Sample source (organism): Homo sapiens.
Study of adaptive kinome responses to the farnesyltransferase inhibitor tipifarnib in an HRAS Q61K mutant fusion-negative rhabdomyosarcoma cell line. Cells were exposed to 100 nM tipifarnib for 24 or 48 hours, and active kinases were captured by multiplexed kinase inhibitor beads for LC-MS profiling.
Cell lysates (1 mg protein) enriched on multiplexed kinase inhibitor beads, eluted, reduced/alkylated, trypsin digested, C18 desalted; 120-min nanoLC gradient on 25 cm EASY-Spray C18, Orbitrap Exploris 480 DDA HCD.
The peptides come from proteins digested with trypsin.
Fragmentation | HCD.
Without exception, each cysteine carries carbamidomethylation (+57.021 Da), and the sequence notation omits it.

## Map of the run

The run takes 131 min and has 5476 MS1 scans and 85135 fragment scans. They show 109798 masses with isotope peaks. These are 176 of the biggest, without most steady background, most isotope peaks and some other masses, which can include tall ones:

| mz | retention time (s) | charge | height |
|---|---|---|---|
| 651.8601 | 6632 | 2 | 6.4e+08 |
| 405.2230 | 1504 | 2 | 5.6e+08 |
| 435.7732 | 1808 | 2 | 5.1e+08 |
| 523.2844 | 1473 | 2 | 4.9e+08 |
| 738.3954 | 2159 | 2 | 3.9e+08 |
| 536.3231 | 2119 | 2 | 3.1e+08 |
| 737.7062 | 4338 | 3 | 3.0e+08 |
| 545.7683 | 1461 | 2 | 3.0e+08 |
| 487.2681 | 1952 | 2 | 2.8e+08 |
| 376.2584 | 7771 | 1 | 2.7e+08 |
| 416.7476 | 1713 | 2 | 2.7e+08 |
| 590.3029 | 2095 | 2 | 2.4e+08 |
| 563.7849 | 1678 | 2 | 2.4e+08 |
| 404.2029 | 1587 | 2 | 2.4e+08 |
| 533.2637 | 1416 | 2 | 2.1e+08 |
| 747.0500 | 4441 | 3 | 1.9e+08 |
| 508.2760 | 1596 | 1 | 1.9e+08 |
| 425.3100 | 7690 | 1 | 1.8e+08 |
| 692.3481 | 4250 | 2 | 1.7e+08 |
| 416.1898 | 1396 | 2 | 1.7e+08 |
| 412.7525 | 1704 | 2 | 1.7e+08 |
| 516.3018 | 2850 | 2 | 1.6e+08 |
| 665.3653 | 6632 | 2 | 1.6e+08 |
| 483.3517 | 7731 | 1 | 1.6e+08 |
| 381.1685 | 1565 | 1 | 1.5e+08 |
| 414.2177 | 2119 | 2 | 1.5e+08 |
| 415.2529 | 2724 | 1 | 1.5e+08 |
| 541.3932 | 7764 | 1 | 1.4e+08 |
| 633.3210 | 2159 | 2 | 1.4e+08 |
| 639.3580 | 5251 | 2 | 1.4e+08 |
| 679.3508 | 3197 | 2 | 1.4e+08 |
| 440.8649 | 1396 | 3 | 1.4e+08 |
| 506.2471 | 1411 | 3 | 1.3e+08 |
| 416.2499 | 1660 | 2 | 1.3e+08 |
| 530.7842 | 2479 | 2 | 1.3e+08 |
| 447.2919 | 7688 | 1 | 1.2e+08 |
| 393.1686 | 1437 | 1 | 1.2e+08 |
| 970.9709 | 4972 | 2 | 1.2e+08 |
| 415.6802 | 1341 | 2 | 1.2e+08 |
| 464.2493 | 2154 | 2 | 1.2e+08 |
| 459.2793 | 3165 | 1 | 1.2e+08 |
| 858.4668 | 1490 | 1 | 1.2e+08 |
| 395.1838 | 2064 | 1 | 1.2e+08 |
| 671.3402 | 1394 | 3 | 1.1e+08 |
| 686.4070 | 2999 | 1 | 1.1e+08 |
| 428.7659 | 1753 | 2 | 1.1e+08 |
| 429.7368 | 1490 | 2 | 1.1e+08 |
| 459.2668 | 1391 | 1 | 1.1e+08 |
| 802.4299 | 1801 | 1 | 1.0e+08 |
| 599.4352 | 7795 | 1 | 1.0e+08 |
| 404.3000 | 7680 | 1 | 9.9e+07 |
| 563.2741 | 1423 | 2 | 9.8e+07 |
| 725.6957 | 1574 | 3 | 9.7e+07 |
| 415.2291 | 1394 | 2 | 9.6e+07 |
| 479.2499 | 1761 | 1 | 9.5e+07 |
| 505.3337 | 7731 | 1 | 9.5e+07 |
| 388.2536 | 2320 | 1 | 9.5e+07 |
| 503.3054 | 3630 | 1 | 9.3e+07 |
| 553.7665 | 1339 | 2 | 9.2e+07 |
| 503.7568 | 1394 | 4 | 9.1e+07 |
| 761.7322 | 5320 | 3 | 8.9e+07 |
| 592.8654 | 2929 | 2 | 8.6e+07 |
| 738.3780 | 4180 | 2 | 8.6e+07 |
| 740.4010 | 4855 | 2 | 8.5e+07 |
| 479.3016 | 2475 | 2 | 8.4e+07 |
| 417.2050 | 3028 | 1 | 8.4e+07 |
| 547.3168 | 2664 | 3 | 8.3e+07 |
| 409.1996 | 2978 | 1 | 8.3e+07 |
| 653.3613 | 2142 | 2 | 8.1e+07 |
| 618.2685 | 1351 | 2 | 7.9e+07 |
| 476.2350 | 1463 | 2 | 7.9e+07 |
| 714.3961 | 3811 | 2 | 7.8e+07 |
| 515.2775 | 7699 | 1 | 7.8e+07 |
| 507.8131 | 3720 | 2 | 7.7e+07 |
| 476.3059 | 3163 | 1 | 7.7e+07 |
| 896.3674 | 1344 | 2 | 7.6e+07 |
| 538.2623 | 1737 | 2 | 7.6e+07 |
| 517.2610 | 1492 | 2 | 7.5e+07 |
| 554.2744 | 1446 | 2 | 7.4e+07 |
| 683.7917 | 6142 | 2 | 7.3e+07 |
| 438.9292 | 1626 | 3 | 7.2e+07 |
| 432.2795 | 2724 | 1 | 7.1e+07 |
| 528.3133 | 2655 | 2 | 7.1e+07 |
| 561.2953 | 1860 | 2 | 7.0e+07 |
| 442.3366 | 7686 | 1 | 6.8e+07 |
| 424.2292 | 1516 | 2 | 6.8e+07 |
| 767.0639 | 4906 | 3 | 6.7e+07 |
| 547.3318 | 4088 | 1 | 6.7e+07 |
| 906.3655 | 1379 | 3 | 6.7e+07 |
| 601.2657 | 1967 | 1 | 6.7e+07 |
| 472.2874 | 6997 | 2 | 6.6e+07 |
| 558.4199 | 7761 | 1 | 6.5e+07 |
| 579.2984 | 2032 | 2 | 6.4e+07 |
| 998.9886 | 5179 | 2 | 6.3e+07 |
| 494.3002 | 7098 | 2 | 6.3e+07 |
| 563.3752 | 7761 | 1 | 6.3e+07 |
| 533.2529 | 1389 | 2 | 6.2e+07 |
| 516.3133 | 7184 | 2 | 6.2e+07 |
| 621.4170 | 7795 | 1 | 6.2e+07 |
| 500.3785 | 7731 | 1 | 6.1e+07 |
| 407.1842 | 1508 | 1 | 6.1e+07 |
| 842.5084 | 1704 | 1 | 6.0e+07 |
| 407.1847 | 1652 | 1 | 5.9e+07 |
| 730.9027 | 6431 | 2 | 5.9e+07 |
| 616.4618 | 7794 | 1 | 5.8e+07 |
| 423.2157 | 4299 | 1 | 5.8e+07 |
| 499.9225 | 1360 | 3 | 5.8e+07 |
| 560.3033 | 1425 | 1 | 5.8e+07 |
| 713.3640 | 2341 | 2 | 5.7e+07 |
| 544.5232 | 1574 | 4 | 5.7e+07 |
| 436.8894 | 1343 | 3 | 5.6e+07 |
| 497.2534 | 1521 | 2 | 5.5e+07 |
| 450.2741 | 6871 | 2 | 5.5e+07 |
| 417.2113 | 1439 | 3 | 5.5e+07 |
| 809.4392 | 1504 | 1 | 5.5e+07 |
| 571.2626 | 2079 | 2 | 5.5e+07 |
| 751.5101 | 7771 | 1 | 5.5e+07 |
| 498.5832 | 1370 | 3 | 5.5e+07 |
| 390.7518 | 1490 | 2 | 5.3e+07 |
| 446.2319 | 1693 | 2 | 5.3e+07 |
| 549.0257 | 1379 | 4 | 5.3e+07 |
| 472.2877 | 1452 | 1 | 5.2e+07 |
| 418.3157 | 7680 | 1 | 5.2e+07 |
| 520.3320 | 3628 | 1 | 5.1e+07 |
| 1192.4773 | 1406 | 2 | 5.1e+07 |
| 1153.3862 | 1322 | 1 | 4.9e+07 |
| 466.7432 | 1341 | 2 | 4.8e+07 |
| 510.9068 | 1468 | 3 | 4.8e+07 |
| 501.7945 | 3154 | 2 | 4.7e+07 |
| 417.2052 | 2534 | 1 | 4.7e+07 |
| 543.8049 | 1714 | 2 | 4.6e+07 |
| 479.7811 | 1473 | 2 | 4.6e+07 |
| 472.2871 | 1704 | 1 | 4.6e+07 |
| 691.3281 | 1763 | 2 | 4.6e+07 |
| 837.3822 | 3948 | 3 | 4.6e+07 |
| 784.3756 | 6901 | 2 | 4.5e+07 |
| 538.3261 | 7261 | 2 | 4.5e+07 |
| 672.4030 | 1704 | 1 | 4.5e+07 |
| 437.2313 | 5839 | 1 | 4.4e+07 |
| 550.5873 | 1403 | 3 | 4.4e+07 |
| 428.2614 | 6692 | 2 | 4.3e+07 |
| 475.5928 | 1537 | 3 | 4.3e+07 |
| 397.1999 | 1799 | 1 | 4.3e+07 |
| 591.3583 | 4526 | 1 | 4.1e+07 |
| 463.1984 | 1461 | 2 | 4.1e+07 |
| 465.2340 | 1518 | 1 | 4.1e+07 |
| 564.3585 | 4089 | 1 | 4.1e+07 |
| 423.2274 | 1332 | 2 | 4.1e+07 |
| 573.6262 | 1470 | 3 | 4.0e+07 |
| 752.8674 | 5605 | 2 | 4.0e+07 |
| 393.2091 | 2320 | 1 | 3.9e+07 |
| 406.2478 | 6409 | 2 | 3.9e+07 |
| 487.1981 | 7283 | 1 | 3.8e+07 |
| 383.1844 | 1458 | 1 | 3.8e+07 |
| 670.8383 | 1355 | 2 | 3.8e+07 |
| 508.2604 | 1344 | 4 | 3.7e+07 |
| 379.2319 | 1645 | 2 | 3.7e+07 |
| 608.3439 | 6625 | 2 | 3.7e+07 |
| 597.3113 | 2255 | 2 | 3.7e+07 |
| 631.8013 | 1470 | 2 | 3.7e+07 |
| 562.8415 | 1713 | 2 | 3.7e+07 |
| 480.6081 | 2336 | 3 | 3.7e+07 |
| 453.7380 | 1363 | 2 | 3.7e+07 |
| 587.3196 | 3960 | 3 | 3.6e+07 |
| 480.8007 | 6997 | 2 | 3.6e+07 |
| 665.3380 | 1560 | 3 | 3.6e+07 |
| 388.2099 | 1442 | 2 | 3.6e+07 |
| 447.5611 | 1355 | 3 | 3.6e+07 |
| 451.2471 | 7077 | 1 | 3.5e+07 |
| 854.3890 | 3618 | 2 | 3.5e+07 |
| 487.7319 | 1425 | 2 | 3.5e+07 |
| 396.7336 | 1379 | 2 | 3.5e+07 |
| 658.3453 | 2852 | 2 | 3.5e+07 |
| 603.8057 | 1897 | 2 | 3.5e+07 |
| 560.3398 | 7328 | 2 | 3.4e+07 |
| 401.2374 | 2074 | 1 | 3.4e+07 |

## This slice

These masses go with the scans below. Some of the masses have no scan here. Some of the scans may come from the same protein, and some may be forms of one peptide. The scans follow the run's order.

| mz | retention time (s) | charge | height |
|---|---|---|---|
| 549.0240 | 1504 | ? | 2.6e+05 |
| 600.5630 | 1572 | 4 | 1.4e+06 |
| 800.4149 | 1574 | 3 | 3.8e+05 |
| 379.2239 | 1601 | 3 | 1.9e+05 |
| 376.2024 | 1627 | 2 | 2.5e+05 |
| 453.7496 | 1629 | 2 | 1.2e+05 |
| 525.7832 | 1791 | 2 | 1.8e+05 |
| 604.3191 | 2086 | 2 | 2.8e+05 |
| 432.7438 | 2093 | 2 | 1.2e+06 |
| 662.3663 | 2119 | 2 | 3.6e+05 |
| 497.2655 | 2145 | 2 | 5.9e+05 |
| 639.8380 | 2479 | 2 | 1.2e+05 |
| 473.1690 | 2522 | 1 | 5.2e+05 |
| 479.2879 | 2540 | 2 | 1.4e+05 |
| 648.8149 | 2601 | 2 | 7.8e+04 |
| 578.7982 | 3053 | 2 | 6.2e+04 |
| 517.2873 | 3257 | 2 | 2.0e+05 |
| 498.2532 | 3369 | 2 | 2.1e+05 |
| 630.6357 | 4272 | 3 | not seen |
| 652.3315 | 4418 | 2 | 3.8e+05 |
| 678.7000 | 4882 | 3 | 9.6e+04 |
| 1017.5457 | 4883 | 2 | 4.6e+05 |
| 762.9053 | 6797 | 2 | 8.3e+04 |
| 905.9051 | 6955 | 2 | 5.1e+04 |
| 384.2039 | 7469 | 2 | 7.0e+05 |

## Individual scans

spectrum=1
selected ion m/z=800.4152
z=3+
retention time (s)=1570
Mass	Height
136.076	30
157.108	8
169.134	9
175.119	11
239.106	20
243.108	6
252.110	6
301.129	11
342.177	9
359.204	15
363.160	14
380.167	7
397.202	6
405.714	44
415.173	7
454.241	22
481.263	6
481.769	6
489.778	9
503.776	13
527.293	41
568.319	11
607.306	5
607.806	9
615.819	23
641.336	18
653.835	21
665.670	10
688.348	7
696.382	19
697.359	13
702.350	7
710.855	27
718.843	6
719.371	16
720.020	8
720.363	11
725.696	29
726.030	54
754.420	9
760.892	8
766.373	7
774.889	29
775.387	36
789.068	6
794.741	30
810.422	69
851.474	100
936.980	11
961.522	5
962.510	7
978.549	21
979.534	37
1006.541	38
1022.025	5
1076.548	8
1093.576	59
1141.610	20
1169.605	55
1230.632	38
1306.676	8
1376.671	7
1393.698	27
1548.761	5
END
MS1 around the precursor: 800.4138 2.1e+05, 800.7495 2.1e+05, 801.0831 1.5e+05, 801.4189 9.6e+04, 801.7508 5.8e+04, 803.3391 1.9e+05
Top hit: RPAGSVQNPVYHNQPLNPAPSR
Chance of being right: 99%
Ion assignments: 851.47 (y8), 810.42 (b8), 1093.58 (y10), 1169.61 (b11), 405.71 (b8^2), 527.29 (y5), 1230.63 (y11), 1006.54 (b10), 979.53 (y9), 775.39 (b14^2+i), 794.74 (parent-NH3^3), 136.08 (imm. Y), 774.89 (b14^2), 1393.70 (y12), 710.86 (b13^2), 615.82 (y11^2), 454.24 (b9^2), 653.84 (b12^2), 978.55 (a10), 1141.61 (a11), 696.38 (b7), 641.34 (y6), 359.20 (y3), 503.78 (b10^2), 697.36 (y12^2), 301.13 (internal-YH), 568.32 (b6), 936.98 (b17^2), 175.12 (y1), 342.18 (y3-NH3), 754.42 (y7), 1076.55 (y10-NH3), 157.11 (y1-H2O), 1306.68 (b12), 415.17 (internal-YHN), 702.35 (b13-NH3^2), 688.35 (y12-H2O^2), 380.17 (internal-HNQ), 766.37 (b14-NH3^2), 962.51 (y9-NH3), 1376.67 (y12-NH3), 243.11 (internal-QN), 481.77 (y9-H2O^2+i), 481.26 (y9-H2O^2), 252.11 (internal-HN), 397.20 (b8-NH3^2), 961.52 (y9-H2O), 1548.76 (b14), 607.31 (y11-NH3^2)

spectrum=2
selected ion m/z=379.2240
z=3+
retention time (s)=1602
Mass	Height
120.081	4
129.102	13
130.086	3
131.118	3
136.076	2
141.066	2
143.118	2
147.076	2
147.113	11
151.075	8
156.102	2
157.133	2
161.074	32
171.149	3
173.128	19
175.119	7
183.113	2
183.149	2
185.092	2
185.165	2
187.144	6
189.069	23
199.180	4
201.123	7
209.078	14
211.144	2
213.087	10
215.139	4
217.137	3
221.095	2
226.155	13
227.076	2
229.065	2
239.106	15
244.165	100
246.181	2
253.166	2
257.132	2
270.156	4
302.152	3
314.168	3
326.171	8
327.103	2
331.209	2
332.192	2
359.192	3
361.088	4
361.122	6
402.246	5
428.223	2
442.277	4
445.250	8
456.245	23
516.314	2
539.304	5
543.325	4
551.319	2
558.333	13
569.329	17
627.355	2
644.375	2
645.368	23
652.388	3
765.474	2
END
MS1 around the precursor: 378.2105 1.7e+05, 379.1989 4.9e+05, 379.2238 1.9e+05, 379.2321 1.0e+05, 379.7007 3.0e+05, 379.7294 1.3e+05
Top hit: LQEILHGAVR
Chance of being right: 75%
Ion assignments: 175.12 (y1), 402.25 (y4), 539.30 (y5), 270.16 (y5^2), 652.39 (y6), 765.47 (y7)

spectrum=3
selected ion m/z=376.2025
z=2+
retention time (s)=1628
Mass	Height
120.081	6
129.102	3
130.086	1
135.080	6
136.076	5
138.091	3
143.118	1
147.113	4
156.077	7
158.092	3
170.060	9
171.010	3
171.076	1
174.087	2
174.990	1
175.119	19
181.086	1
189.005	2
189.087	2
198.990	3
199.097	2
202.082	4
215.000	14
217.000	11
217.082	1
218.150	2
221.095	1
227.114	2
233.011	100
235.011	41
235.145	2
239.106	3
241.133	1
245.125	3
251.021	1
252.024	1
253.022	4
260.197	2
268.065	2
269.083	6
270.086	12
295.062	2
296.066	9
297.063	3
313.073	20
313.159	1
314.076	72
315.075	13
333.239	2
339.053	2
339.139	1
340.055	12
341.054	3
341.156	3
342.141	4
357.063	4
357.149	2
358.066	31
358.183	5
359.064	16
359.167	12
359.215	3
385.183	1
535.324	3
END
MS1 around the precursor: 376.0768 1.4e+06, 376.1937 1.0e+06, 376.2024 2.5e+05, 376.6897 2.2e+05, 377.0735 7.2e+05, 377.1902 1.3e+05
Top hit: unassigned

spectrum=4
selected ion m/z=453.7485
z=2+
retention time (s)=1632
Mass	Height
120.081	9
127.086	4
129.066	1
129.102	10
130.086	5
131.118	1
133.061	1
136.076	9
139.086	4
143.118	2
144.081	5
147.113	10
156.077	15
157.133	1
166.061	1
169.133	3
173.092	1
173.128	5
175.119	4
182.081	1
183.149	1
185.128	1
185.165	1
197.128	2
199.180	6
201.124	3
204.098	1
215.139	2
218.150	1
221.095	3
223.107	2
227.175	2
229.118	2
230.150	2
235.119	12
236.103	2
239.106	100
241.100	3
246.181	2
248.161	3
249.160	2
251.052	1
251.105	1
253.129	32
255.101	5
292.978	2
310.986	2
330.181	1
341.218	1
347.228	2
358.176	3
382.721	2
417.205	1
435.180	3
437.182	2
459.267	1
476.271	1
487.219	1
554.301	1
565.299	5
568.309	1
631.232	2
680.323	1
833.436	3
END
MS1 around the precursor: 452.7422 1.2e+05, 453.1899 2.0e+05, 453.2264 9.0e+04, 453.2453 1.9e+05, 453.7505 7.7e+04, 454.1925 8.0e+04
Top hit: LLDPSYAK
Chance of being right: 65%
Ion assignments: 147.11 (y1), 129.10 (y1-H2O), 136.08 (imm. Y), 199.18 (a2), 565.30 (y5), 130.09 (y1-NH3), 201.12 (y2-NH3), 227.18 (b2), 218.15 (y2), 680.32 (y6)

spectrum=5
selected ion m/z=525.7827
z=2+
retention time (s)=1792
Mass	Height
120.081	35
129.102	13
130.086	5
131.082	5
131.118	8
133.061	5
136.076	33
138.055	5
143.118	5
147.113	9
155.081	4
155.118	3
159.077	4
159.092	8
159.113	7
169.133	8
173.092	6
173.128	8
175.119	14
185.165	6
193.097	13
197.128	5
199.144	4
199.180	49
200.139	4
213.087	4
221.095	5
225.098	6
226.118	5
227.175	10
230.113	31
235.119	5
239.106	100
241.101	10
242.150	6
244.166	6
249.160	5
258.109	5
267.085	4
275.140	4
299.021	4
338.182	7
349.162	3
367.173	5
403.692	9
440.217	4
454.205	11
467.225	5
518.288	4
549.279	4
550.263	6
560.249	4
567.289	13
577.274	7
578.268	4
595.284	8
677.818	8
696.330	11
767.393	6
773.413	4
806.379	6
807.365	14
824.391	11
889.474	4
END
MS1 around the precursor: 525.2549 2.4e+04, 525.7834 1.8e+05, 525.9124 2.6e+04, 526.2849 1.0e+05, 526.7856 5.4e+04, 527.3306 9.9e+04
Top hit: LLQELSHPN
Chance of being right: 99%
Ion assignments: 199.18 (a2), 230.11 (y2), 807.37 (y7-NH3), 567.29 (y5), 454.21 (y4), 696.33 (y6), 824.39 (y7), 227.18 (b2), 403.69 (y7-H2O^2), 338.18 (internal-LSH), 550.26 (y5-NH3), 806.38 (y7-H2O), 367.17 (y3), 133.06 (y1), 467.23 (internal-ELSH), 549.28 (y5-H2O), 213.09 (y2-NH3), 275.14 (y5-H2O^2), 349.16 (y3-H2O)

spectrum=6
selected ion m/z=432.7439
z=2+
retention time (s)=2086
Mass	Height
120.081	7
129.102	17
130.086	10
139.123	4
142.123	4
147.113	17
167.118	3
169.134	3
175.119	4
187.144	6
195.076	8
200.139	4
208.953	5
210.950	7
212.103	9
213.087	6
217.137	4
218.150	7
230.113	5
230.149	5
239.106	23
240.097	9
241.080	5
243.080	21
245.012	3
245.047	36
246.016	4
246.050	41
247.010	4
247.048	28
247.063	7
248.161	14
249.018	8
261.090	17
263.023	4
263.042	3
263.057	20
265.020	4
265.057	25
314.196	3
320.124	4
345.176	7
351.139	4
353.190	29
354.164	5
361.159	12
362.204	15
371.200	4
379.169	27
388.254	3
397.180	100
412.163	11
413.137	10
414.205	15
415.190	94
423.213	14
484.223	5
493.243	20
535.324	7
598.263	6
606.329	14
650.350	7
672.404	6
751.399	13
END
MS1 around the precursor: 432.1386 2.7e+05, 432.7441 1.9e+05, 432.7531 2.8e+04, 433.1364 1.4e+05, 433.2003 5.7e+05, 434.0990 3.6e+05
Top hit: ITDFGLAK
Chance of being right: 90%
Ion assignments: 129.10 (y1-H2O), 147.11 (y1), 751.40 (y7), 130.09 (y1-NH3), 650.35 (y6), 120.08 (imm. F), 218.15 (y2), 535.32 (y5), 187.14 (a2), 200.14 (y2-H2O), 388.25 (y4)

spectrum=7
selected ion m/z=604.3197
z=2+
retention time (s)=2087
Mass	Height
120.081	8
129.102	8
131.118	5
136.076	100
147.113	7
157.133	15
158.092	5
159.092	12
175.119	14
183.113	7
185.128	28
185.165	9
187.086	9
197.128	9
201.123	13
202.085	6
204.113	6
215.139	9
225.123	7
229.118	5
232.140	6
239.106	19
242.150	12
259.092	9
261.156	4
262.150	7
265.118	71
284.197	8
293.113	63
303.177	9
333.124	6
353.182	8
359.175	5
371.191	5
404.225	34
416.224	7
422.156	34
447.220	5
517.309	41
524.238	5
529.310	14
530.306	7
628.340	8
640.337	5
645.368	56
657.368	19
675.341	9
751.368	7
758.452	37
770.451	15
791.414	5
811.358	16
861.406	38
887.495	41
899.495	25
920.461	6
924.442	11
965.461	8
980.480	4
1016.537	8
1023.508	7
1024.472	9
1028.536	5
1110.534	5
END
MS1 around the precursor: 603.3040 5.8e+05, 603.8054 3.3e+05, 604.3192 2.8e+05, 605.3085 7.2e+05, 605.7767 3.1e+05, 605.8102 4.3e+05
Top hit: LAVLSNYDANK
Chance of being right: 85%
Ion assignments: 136.08 (imm. Y), 185.13 (b2), 811.36 (y7), 157.13 (a2), 924.44 (y8), 129.10 (y1-H2O), 284.20 (b3), 147.11 (y1), 1023.51 (y9), 447.22 (y4), 261.16 (y2)

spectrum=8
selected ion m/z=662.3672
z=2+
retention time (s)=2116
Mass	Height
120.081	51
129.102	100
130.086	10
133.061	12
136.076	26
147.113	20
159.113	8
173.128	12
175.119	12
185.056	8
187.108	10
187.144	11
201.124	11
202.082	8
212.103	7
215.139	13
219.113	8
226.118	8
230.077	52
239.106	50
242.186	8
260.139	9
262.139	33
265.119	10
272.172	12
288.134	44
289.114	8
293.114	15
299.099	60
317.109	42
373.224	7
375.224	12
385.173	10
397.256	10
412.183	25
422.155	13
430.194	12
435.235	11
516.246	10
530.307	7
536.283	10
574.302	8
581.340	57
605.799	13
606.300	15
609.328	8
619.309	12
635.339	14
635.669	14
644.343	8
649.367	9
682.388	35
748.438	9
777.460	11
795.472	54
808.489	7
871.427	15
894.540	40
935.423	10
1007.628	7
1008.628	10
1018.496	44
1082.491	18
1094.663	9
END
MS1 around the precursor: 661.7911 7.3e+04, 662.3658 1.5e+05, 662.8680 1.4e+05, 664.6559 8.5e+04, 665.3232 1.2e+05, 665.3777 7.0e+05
Top hit: DNSLVLTPSHIK
Chance of being right: 99%
Ion assignments: 129.10 (y1-H2O), 299.10 (b3-H2O), 581.34 (y5), 795.47 (y7), 230.08 (b2), 317.11 (b3), 894.54 (y8), 682.39 (y6), 412.18 (b4-H2O), 147.11 (y1), 430.19 (b4), 777.46 (y7-H2O), 435.24 (internal-PSHI), 130.09 (y1-NH3), 397.26 (y3), 1094.66 (y10), 202.08 (a2), 242.19 (y2-H2O), 289.11 (a3), 1007.63 (y9)

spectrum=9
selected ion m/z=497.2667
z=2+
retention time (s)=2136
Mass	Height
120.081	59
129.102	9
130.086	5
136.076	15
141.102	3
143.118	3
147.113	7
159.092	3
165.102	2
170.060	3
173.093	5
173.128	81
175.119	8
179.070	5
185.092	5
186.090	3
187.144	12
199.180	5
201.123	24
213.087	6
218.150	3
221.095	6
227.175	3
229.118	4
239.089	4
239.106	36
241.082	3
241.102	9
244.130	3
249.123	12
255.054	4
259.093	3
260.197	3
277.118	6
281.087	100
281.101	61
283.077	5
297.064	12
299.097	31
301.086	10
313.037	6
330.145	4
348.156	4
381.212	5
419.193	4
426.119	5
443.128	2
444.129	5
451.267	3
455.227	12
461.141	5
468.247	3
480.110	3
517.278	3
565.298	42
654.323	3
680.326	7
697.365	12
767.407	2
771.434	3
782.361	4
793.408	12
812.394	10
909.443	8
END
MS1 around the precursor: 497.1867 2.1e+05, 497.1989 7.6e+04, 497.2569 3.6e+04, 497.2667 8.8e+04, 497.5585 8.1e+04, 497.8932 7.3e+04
Top hit: SLLDPSYAK
Chance of being right: 99%
Ion assignments: 173.13 (a2), 565.30 (y5), 201.12 (b2), 136.08 (imm. Y), 793.41 (y7), 129.10 (y1-H2O), 680.33 (y6), 147.11 (y1), 381.21 (y3), 130.09 (y1-NH3), 419.19 (internal-PSYA), 348.16 (internal-PSY), 330.15 (internal-PSY-H2O), 468.25 (y4), 218.15 (y2)

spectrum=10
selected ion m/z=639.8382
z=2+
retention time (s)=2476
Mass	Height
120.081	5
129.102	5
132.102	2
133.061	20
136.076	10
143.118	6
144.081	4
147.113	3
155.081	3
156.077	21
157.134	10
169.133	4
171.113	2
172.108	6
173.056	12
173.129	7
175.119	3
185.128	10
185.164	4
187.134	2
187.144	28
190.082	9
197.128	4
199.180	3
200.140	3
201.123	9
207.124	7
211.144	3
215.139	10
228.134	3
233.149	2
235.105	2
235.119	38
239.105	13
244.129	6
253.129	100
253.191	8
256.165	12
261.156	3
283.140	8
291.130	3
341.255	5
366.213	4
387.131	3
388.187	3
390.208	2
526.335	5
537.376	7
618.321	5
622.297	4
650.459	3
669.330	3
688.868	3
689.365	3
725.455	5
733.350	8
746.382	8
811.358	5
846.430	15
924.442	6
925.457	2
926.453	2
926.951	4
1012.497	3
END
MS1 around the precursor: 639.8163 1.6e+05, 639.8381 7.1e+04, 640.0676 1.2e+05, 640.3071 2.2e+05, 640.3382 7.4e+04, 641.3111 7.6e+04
Relative to scan 7, the neutral mass is about 71.04 Da heavier. Recurring here: scan 7's y1, y2, y7 and y8. Moved by the same mass: that scan's b2 to 256.17 (b3 here).
Top hit: ALAVLSNYDANK
Chance of being right: 75%
Ion assignments: 256.17 (b3), 185.13 (b2), 136.08 (imm. Y), 157.13 (a2), 244.13 (y2-NH3), 924.44 (y8), 129.10 (y1-H2O), 811.36 (y7), 147.11 (y1), 261.16 (y2)

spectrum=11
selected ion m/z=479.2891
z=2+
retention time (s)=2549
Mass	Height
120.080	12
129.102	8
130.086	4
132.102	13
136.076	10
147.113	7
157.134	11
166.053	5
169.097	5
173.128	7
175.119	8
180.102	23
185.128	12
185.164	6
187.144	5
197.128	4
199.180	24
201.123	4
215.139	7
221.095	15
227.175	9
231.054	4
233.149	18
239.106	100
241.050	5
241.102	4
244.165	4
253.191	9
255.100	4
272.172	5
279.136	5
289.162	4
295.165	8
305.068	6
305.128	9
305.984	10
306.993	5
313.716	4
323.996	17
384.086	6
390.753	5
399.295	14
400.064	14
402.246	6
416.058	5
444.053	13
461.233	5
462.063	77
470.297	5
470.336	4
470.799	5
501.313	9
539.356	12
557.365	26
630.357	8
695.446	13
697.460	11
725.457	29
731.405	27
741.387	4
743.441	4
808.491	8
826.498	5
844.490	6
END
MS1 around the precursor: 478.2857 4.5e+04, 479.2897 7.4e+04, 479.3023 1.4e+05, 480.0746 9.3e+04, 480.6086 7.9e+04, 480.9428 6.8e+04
Top hit: LLTEVLNR
Chance of being right: 90%
Ion assignments: 731.41 (y6), 199.18 (a2), 227.18 (b2), 501.31 (y4), 175.12 (y1), 630.36 (y5), 402.25 (y3), 844.49 (y7), 289.16 (y2)

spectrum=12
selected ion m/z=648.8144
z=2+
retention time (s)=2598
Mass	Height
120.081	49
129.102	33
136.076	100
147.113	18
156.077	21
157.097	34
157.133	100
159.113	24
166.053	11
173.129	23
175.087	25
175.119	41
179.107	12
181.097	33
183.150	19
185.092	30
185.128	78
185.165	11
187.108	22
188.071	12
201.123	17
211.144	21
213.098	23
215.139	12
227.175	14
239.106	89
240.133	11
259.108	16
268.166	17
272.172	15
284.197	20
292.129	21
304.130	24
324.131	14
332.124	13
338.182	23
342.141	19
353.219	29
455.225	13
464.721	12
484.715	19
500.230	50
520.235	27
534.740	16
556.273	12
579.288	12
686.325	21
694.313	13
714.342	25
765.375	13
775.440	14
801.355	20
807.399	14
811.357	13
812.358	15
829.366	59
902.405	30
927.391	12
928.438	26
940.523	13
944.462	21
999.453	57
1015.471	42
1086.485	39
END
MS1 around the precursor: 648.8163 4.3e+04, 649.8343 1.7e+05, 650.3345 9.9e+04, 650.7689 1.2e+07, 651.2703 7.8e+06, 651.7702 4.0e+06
Top hit: LPSPTDSNFYR
Chance of being right: 99%
Ion assignments: 136.08 (imm. Y), 999.45 (y8), 500.23 (y8^2), 120.08 (imm. F), 175.12 (y1), 1086.49 (y9), 902.41 (y7), 338.18 (y2), 686.33 (y5), 211.14 (b2), 801.36 (y6), 183.15 (a2), 534.74 (y9-H2O^2)

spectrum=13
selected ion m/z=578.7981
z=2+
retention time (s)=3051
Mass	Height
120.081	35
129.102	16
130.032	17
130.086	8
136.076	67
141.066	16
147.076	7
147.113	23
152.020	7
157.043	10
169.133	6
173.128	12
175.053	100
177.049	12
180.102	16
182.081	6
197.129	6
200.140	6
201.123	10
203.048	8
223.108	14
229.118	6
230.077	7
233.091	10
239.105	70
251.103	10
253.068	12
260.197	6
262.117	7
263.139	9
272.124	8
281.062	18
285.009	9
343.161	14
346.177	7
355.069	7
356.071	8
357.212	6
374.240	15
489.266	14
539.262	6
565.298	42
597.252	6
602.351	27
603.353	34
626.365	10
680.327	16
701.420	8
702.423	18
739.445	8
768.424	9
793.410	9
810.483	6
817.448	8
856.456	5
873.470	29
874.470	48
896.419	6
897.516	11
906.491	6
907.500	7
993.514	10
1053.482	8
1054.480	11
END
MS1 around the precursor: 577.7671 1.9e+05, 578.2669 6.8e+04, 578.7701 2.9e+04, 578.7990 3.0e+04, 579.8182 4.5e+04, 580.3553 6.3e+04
Against scan 9, this peptide measures about 163.06 Da heavier. The peaks in common include scan 9's y1, y5, y6 and y7.
Top hit: YSLLDPSYAK
Chance of being right: 99%
Ion assignments: 136.08 (imm. Y), 565.30 (y5), 147.11 (y1), 680.33 (y6), 129.10 (y1-H2O), 223.11 (a2), 201.12 (y2-NH3), 251.10 (b2), 233.09 (b2-H2O), 793.41 (y7), 130.09 (y1-NH3), 346.18 (b3-H2O), 907.50 (y8+i), 906.49 (y8), 200.14 (y2-H2O)

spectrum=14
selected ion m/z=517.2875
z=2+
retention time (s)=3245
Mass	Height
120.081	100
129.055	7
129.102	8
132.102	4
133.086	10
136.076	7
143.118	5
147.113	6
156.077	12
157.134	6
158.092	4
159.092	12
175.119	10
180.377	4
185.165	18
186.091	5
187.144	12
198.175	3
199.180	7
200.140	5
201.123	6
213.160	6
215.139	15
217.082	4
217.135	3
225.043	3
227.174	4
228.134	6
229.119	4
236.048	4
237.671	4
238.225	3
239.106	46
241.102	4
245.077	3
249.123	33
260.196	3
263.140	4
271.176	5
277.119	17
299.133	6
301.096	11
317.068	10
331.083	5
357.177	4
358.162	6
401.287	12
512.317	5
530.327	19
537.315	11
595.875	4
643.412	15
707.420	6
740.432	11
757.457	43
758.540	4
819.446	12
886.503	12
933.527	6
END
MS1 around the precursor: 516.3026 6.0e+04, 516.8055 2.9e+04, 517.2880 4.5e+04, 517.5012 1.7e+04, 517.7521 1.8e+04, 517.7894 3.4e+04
Top hit: FENLEIIR
Chance of being right: 99%
Ion assignments: 120.08 (imm. F), 757.46 (y6), 249.12 (a2), 530.33 (y4), 277.12 (b2), 643.41 (y5), 886.50 (y7), 401.29 (y3), 740.43 (y6-NH3), 175.12 (y1), 199.18 (internal-II-CO), 228.13 (internal-NL), 271.18 (y2-NH3), 200.14 (internal-NL-CO), 512.32 (y4-H2O), 158.09 (y1-NH3), 227.17 (internal-II), 357.18 (internal-ENL)

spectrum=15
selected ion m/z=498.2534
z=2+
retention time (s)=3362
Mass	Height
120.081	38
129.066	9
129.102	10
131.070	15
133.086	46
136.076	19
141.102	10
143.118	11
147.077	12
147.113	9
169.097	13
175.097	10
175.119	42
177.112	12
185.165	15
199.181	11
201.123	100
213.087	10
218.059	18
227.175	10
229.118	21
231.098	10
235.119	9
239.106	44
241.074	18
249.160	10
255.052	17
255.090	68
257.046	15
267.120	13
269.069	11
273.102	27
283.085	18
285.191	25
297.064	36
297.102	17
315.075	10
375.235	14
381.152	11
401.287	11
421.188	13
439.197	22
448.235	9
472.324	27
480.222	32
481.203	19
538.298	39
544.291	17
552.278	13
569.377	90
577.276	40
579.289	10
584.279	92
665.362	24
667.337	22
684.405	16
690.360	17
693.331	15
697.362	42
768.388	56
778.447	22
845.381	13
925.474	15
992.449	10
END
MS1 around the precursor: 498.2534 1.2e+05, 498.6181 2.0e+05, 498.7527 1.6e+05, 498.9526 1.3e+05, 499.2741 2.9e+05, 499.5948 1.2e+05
Top hit: GCLLDYVR
Chance of being right: 70%
Ion assignments: 175.12 (y1), 665.36 (y5), 778.45 (y6), 136.08 (imm. Y), 218.06 (b2), 552.28 (y4)

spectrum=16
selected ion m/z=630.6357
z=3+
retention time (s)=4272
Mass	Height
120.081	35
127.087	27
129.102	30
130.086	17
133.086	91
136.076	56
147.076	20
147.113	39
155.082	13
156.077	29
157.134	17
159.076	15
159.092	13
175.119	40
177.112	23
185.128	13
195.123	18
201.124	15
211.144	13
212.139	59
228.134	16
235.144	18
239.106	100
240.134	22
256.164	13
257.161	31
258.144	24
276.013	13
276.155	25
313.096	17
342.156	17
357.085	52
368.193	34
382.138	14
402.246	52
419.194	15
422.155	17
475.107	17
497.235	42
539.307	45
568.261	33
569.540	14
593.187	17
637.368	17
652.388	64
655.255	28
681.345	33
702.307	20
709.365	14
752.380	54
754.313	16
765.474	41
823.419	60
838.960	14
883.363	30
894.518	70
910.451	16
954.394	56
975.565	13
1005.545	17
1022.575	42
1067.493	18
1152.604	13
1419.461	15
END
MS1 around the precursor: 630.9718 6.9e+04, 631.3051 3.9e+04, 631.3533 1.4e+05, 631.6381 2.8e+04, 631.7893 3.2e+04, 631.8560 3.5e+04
Top hit: LCHEDVEALAAIYEEK
Chance of being right: 99%
Ion assignments: 823.42 (y7), 954.39 (b8), 136.08 (imm. Y), 752.38 (y6), 147.11 (y1), 681.35 (y5), 568.26 (y4), 883.36 (b7), 129.10 (y1-H2O), 655.26 (b5), 276.16 (y2), 258.14 (y2-H2O), 1067.49 (b9), 130.09 (y1-NH3), 422.16 (internal-YEE), 754.31 (b6), 382.14 (internal-HED), 256.16 (internal-ALA)

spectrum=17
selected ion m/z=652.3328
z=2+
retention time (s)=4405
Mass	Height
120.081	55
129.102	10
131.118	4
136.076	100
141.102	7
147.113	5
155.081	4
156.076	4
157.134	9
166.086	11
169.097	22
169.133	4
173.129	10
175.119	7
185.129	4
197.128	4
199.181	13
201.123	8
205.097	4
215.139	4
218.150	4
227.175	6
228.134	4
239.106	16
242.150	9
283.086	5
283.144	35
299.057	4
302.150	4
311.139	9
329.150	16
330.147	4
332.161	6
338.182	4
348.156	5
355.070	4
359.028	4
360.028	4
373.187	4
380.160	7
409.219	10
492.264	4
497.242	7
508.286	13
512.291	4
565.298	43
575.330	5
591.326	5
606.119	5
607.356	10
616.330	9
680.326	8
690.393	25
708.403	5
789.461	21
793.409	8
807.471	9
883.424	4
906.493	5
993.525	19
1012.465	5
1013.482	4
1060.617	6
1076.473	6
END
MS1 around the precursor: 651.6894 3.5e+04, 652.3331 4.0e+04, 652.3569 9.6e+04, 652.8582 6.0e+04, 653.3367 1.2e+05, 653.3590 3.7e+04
Against scan 13, this peptide measures about 147.07 Da heavier. The peaks in common include scan 13's y1, y5, y6, y7 and y8.
Top hit: FYSLLDPSYAK
Chance of being right: 99%
Ion assignments: 136.08 (imm. Y), 120.08 (imm. F), 565.30 (y5), 283.14 (a2), 993.53 (y9), 199.18 (internal-LL-CO), 129.10 (y1-H2O), 311.14 (b2), 680.33 (y6), 793.41 (y7), 201.12 (y2-NH3), 380.16 (b3-H2O), 227.18 (internal-LL), 906.49 (y8), 348.16 (internal-PSY), 147.11 (y1), 330.15 (internal-PSY-H2O), 218.15 (y2)

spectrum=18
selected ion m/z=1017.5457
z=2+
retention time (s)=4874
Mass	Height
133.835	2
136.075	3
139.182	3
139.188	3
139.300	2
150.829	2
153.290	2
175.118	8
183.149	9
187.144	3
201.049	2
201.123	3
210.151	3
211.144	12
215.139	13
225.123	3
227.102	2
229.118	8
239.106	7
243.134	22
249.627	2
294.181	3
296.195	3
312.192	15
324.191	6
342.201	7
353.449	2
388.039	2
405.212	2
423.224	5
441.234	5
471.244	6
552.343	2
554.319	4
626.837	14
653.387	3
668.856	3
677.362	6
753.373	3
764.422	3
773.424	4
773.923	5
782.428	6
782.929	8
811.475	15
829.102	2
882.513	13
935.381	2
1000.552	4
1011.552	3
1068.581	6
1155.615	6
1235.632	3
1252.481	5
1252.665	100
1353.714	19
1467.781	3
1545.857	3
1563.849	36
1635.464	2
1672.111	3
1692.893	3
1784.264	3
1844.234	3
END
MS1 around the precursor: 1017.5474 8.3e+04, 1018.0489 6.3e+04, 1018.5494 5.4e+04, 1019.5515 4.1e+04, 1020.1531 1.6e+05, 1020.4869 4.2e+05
Top hit: ELVEPLTPSGEAPNQALLR
Chance of being right: 99%
Ion assignments: 1252.67 (y12), 1563.85 (y15), 243.13 (b2), 1353.71 (y13), 811.48 (y7), 312.19 (internal-PLT), 626.84 (y12^2), 215.14 (a2), 882.51 (y8), 211.14 (internal-PL), 183.15 (internal-PL-CO), 175.12 (y1), 229.12 (internal-VE), 342.20 (b3), 1068.58 (y10), 471.24 (b4), 782.43 (b7), 1155.62 (y11), 677.36 (y13^2), 324.19 (b3-H2O), 441.23 (internal-EPLT), 773.92 (y15-NH3^2), 773.42 (y15-H2O^2), 294.18 (internal-PLT-H2O), 764.42 (b7-H2O), 201.12 (internal-VE-CO), 1692.89 (y16), 1235.63 (y12-NH3), 1011.55 (y9), 225.12 (b2-H2O), 227.10 (internal-EP)

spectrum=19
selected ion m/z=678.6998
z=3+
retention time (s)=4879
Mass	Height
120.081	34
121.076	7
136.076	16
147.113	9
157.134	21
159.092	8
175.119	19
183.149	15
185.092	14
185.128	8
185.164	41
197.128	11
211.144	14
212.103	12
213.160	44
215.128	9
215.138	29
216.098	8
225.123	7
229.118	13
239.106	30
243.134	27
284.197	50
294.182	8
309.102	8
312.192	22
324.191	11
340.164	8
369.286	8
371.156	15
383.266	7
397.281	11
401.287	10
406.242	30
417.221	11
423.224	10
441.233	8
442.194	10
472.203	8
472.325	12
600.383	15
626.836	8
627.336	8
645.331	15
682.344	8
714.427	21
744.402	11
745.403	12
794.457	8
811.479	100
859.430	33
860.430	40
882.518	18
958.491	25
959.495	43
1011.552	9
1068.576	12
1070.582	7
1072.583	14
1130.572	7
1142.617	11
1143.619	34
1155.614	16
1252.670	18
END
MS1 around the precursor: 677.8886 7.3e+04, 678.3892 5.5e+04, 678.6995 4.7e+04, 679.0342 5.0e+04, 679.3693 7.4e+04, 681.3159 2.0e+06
The same neutral mass as scan 18, at another charge and at about the same time. The peaks in common include that scan's y1, y7, y8, y9, y10, y11, y12 and y12^2.
Top hit: ELVEPLTPSGEAPNQALLR
Chance of being right: 99%
Ion assignments: 811.48 (y7), 406.24 (y7^2), 215.14 (a2), 243.13 (b2), 312.19 (internal-PLT), 714.43 (y6), 175.12 (y1), 1252.67 (y12), 882.52 (y8), 1155.61 (y11), 600.38 (y5), 371.16 (internal-PSGE), 472.33 (y4), 1068.58 (y10), 324.19 (b3-H2O), 401.29 (y3), 442.19 (internal-PSGEA), 1011.55 (y9), 340.16 (internal-PNQ), 441.23 (internal-EPLT), 626.84 (y12^2), 627.34 (y12^2+i), 794.46 (y7-NH3), 294.18 (internal-PLT-H2O), 225.12 (b2-H2O)
Apparently also in the isolation window: LVAIVDVIDQNR [z=2] - 213.16 (b2), 284.20 (b3), 397.28 (b4), 417.22 (y3), 645.33 (y5), 744.40 (y6), 859.43 (y7), 958.49 (y8), 1142.62 (y10)

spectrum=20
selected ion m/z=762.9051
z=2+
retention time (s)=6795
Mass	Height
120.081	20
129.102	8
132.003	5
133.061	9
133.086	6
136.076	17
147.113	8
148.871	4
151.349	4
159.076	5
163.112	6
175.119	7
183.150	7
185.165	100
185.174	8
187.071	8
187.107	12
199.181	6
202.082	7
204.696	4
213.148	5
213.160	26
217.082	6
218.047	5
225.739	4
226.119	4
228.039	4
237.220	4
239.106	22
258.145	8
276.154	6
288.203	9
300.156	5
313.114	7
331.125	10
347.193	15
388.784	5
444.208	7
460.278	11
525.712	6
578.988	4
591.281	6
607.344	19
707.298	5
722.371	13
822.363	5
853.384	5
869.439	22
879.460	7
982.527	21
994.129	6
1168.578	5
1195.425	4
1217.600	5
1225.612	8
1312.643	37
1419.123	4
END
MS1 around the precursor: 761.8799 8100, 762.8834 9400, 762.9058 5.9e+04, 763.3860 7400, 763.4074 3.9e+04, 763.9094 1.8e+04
Top hit: LVSGGELFDFLAEK
Chance of being right: 90%
Ion assignments: 185.17 (a2), 1312.64 (y12), 213.16 (b2), 869.44 (y7), 982.53 (y8), 120.08 (imm. F), 607.34 (y5), 347.19 (y3), 722.37 (y6), 187.11 (internal-VS), 460.28 (y4), 331.13 (internal-SGGE), 187.07 (internal-GE), 147.11 (y1), 129.10 (y1-H2O), 1225.61 (y11), 258.15 (y2-H2O), 202.08 (internal-SGG), 276.15 (y2), 1168.58 (y10), 300.16 (internal-GEL), 159.08 (internal-GE-CO)

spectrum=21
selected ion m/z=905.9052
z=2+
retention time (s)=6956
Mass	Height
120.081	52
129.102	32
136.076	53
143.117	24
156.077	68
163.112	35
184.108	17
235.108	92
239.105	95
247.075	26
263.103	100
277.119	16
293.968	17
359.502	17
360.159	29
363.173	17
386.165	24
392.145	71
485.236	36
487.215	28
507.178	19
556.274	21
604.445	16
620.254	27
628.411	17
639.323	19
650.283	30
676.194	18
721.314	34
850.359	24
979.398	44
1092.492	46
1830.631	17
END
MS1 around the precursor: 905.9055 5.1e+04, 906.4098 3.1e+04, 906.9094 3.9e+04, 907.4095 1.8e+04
Top hit: DFELDVLEEAYTTEH
Chance of being right: 99%
Ion assignments: 263.10 (b2), 235.11 (a2), 392.15 (b3), 156.08 (y1), 136.08 (imm. Y), 120.08 (imm. F), 1092.49 (y9), 979.40 (y8), 721.31 (y6), 650.28 (y5), 487.22 (y4), 620.25 (b5), 850.36 (y7), 386.17 (y3), 277.12 (internal-FE)

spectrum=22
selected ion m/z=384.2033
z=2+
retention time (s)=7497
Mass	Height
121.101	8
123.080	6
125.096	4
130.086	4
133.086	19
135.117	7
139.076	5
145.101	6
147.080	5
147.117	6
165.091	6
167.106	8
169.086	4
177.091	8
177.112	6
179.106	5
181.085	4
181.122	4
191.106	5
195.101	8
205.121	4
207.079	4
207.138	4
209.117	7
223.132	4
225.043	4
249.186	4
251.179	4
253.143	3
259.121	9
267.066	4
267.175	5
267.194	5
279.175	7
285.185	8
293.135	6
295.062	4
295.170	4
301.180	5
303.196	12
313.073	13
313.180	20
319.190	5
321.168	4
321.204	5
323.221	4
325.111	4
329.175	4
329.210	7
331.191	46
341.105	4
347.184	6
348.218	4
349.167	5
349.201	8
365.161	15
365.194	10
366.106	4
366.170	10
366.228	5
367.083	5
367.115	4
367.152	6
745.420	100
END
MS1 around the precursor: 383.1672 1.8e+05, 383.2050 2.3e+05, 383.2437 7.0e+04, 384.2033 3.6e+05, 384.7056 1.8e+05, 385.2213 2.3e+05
Top hit: none found

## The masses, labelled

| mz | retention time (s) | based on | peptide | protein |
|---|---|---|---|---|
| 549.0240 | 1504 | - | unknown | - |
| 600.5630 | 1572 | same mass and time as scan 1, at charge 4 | RPAGSVQNPVYHNQPLNPAPSR | EGFR |
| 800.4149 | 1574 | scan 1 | RPAGSVQNPVYHNQPLNPAPSR | EGFR |
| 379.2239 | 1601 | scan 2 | LQEILHGAVR (uncertain) | EGFR, if the peptide is right |
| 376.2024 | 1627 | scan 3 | unknown | - |
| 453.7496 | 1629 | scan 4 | LLDPSYAK (uncertain) | STT3A, if the peptide is right |
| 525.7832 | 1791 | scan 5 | LLQELSHPN | CDK7 |
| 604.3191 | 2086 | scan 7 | LAVLSNYDANK | EGFR |
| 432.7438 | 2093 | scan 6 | ITDFGLAK | EGFR |
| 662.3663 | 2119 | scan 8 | DNSLVLTPSHIK | CDK7 |
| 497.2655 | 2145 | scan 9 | SLLDPSYAK | STT3A |
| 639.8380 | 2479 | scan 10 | ALAVLSNYDANK (uncertain) | EGFR, if the peptide is right |
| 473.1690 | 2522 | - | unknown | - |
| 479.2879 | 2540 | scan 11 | LLTEVLNR | XPO6 |
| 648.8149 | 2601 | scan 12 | LPSPTDSNFYR | EGFR |
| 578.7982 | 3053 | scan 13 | YSLLDPSYAK | STT3A |
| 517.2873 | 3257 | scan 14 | FENLEIIR | EGFR |
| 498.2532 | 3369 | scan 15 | GCLLDYVR (uncertain) | EGFR, if the peptide is right |
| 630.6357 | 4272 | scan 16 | LCHEDVEALAAIYEEK | DAPK3 |
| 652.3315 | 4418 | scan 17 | FYSLLDPSYAK | STT3A |
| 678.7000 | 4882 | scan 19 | ELVEPLTPSGEAPNQALLR | EGFR |
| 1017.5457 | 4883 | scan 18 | ELVEPLTPSGEAPNQALLR | EGFR |
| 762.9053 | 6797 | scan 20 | LVSGGELFDFLAEK | DAPK3 |
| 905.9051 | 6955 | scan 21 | DFELDVLEEAYTTEH | STT3A |
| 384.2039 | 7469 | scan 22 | unknown | - |

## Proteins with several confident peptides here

- Scans 1, 6, 7, 12, 14, 18 and 19: 6 peptides of Epidermal growth factor receptor (EGFR, P00533). These scans cover residues 119-129, 420-427, 687-705, 853-860, 989-999 and 1100-1121 of its 1210 residues. Scans 2, 10 and 15 may belong here too.
- Scans 5 and 8: 2 peptides of Cyclin-dependent kinase 7 (CDK7, P50613). These scans cover residues 65-73 and 104-115 of its 346 residues.
- Scans 9, 13, 17 and 21: 4 peptides of Dolichyl-diphosphooligosaccharide--protein glycosyltransferase subunit STT3A (STT3A, P46977). These scans cover residues 330-340 and 672-686 of its 705 residues. Scan 4 may belong here too.
- Scans 16 and 20: 2 peptides of Death-associated protein kinase 3 (DAPK3, O43293). These scans cover residues 95-108 and 348-363 of its 454 residues.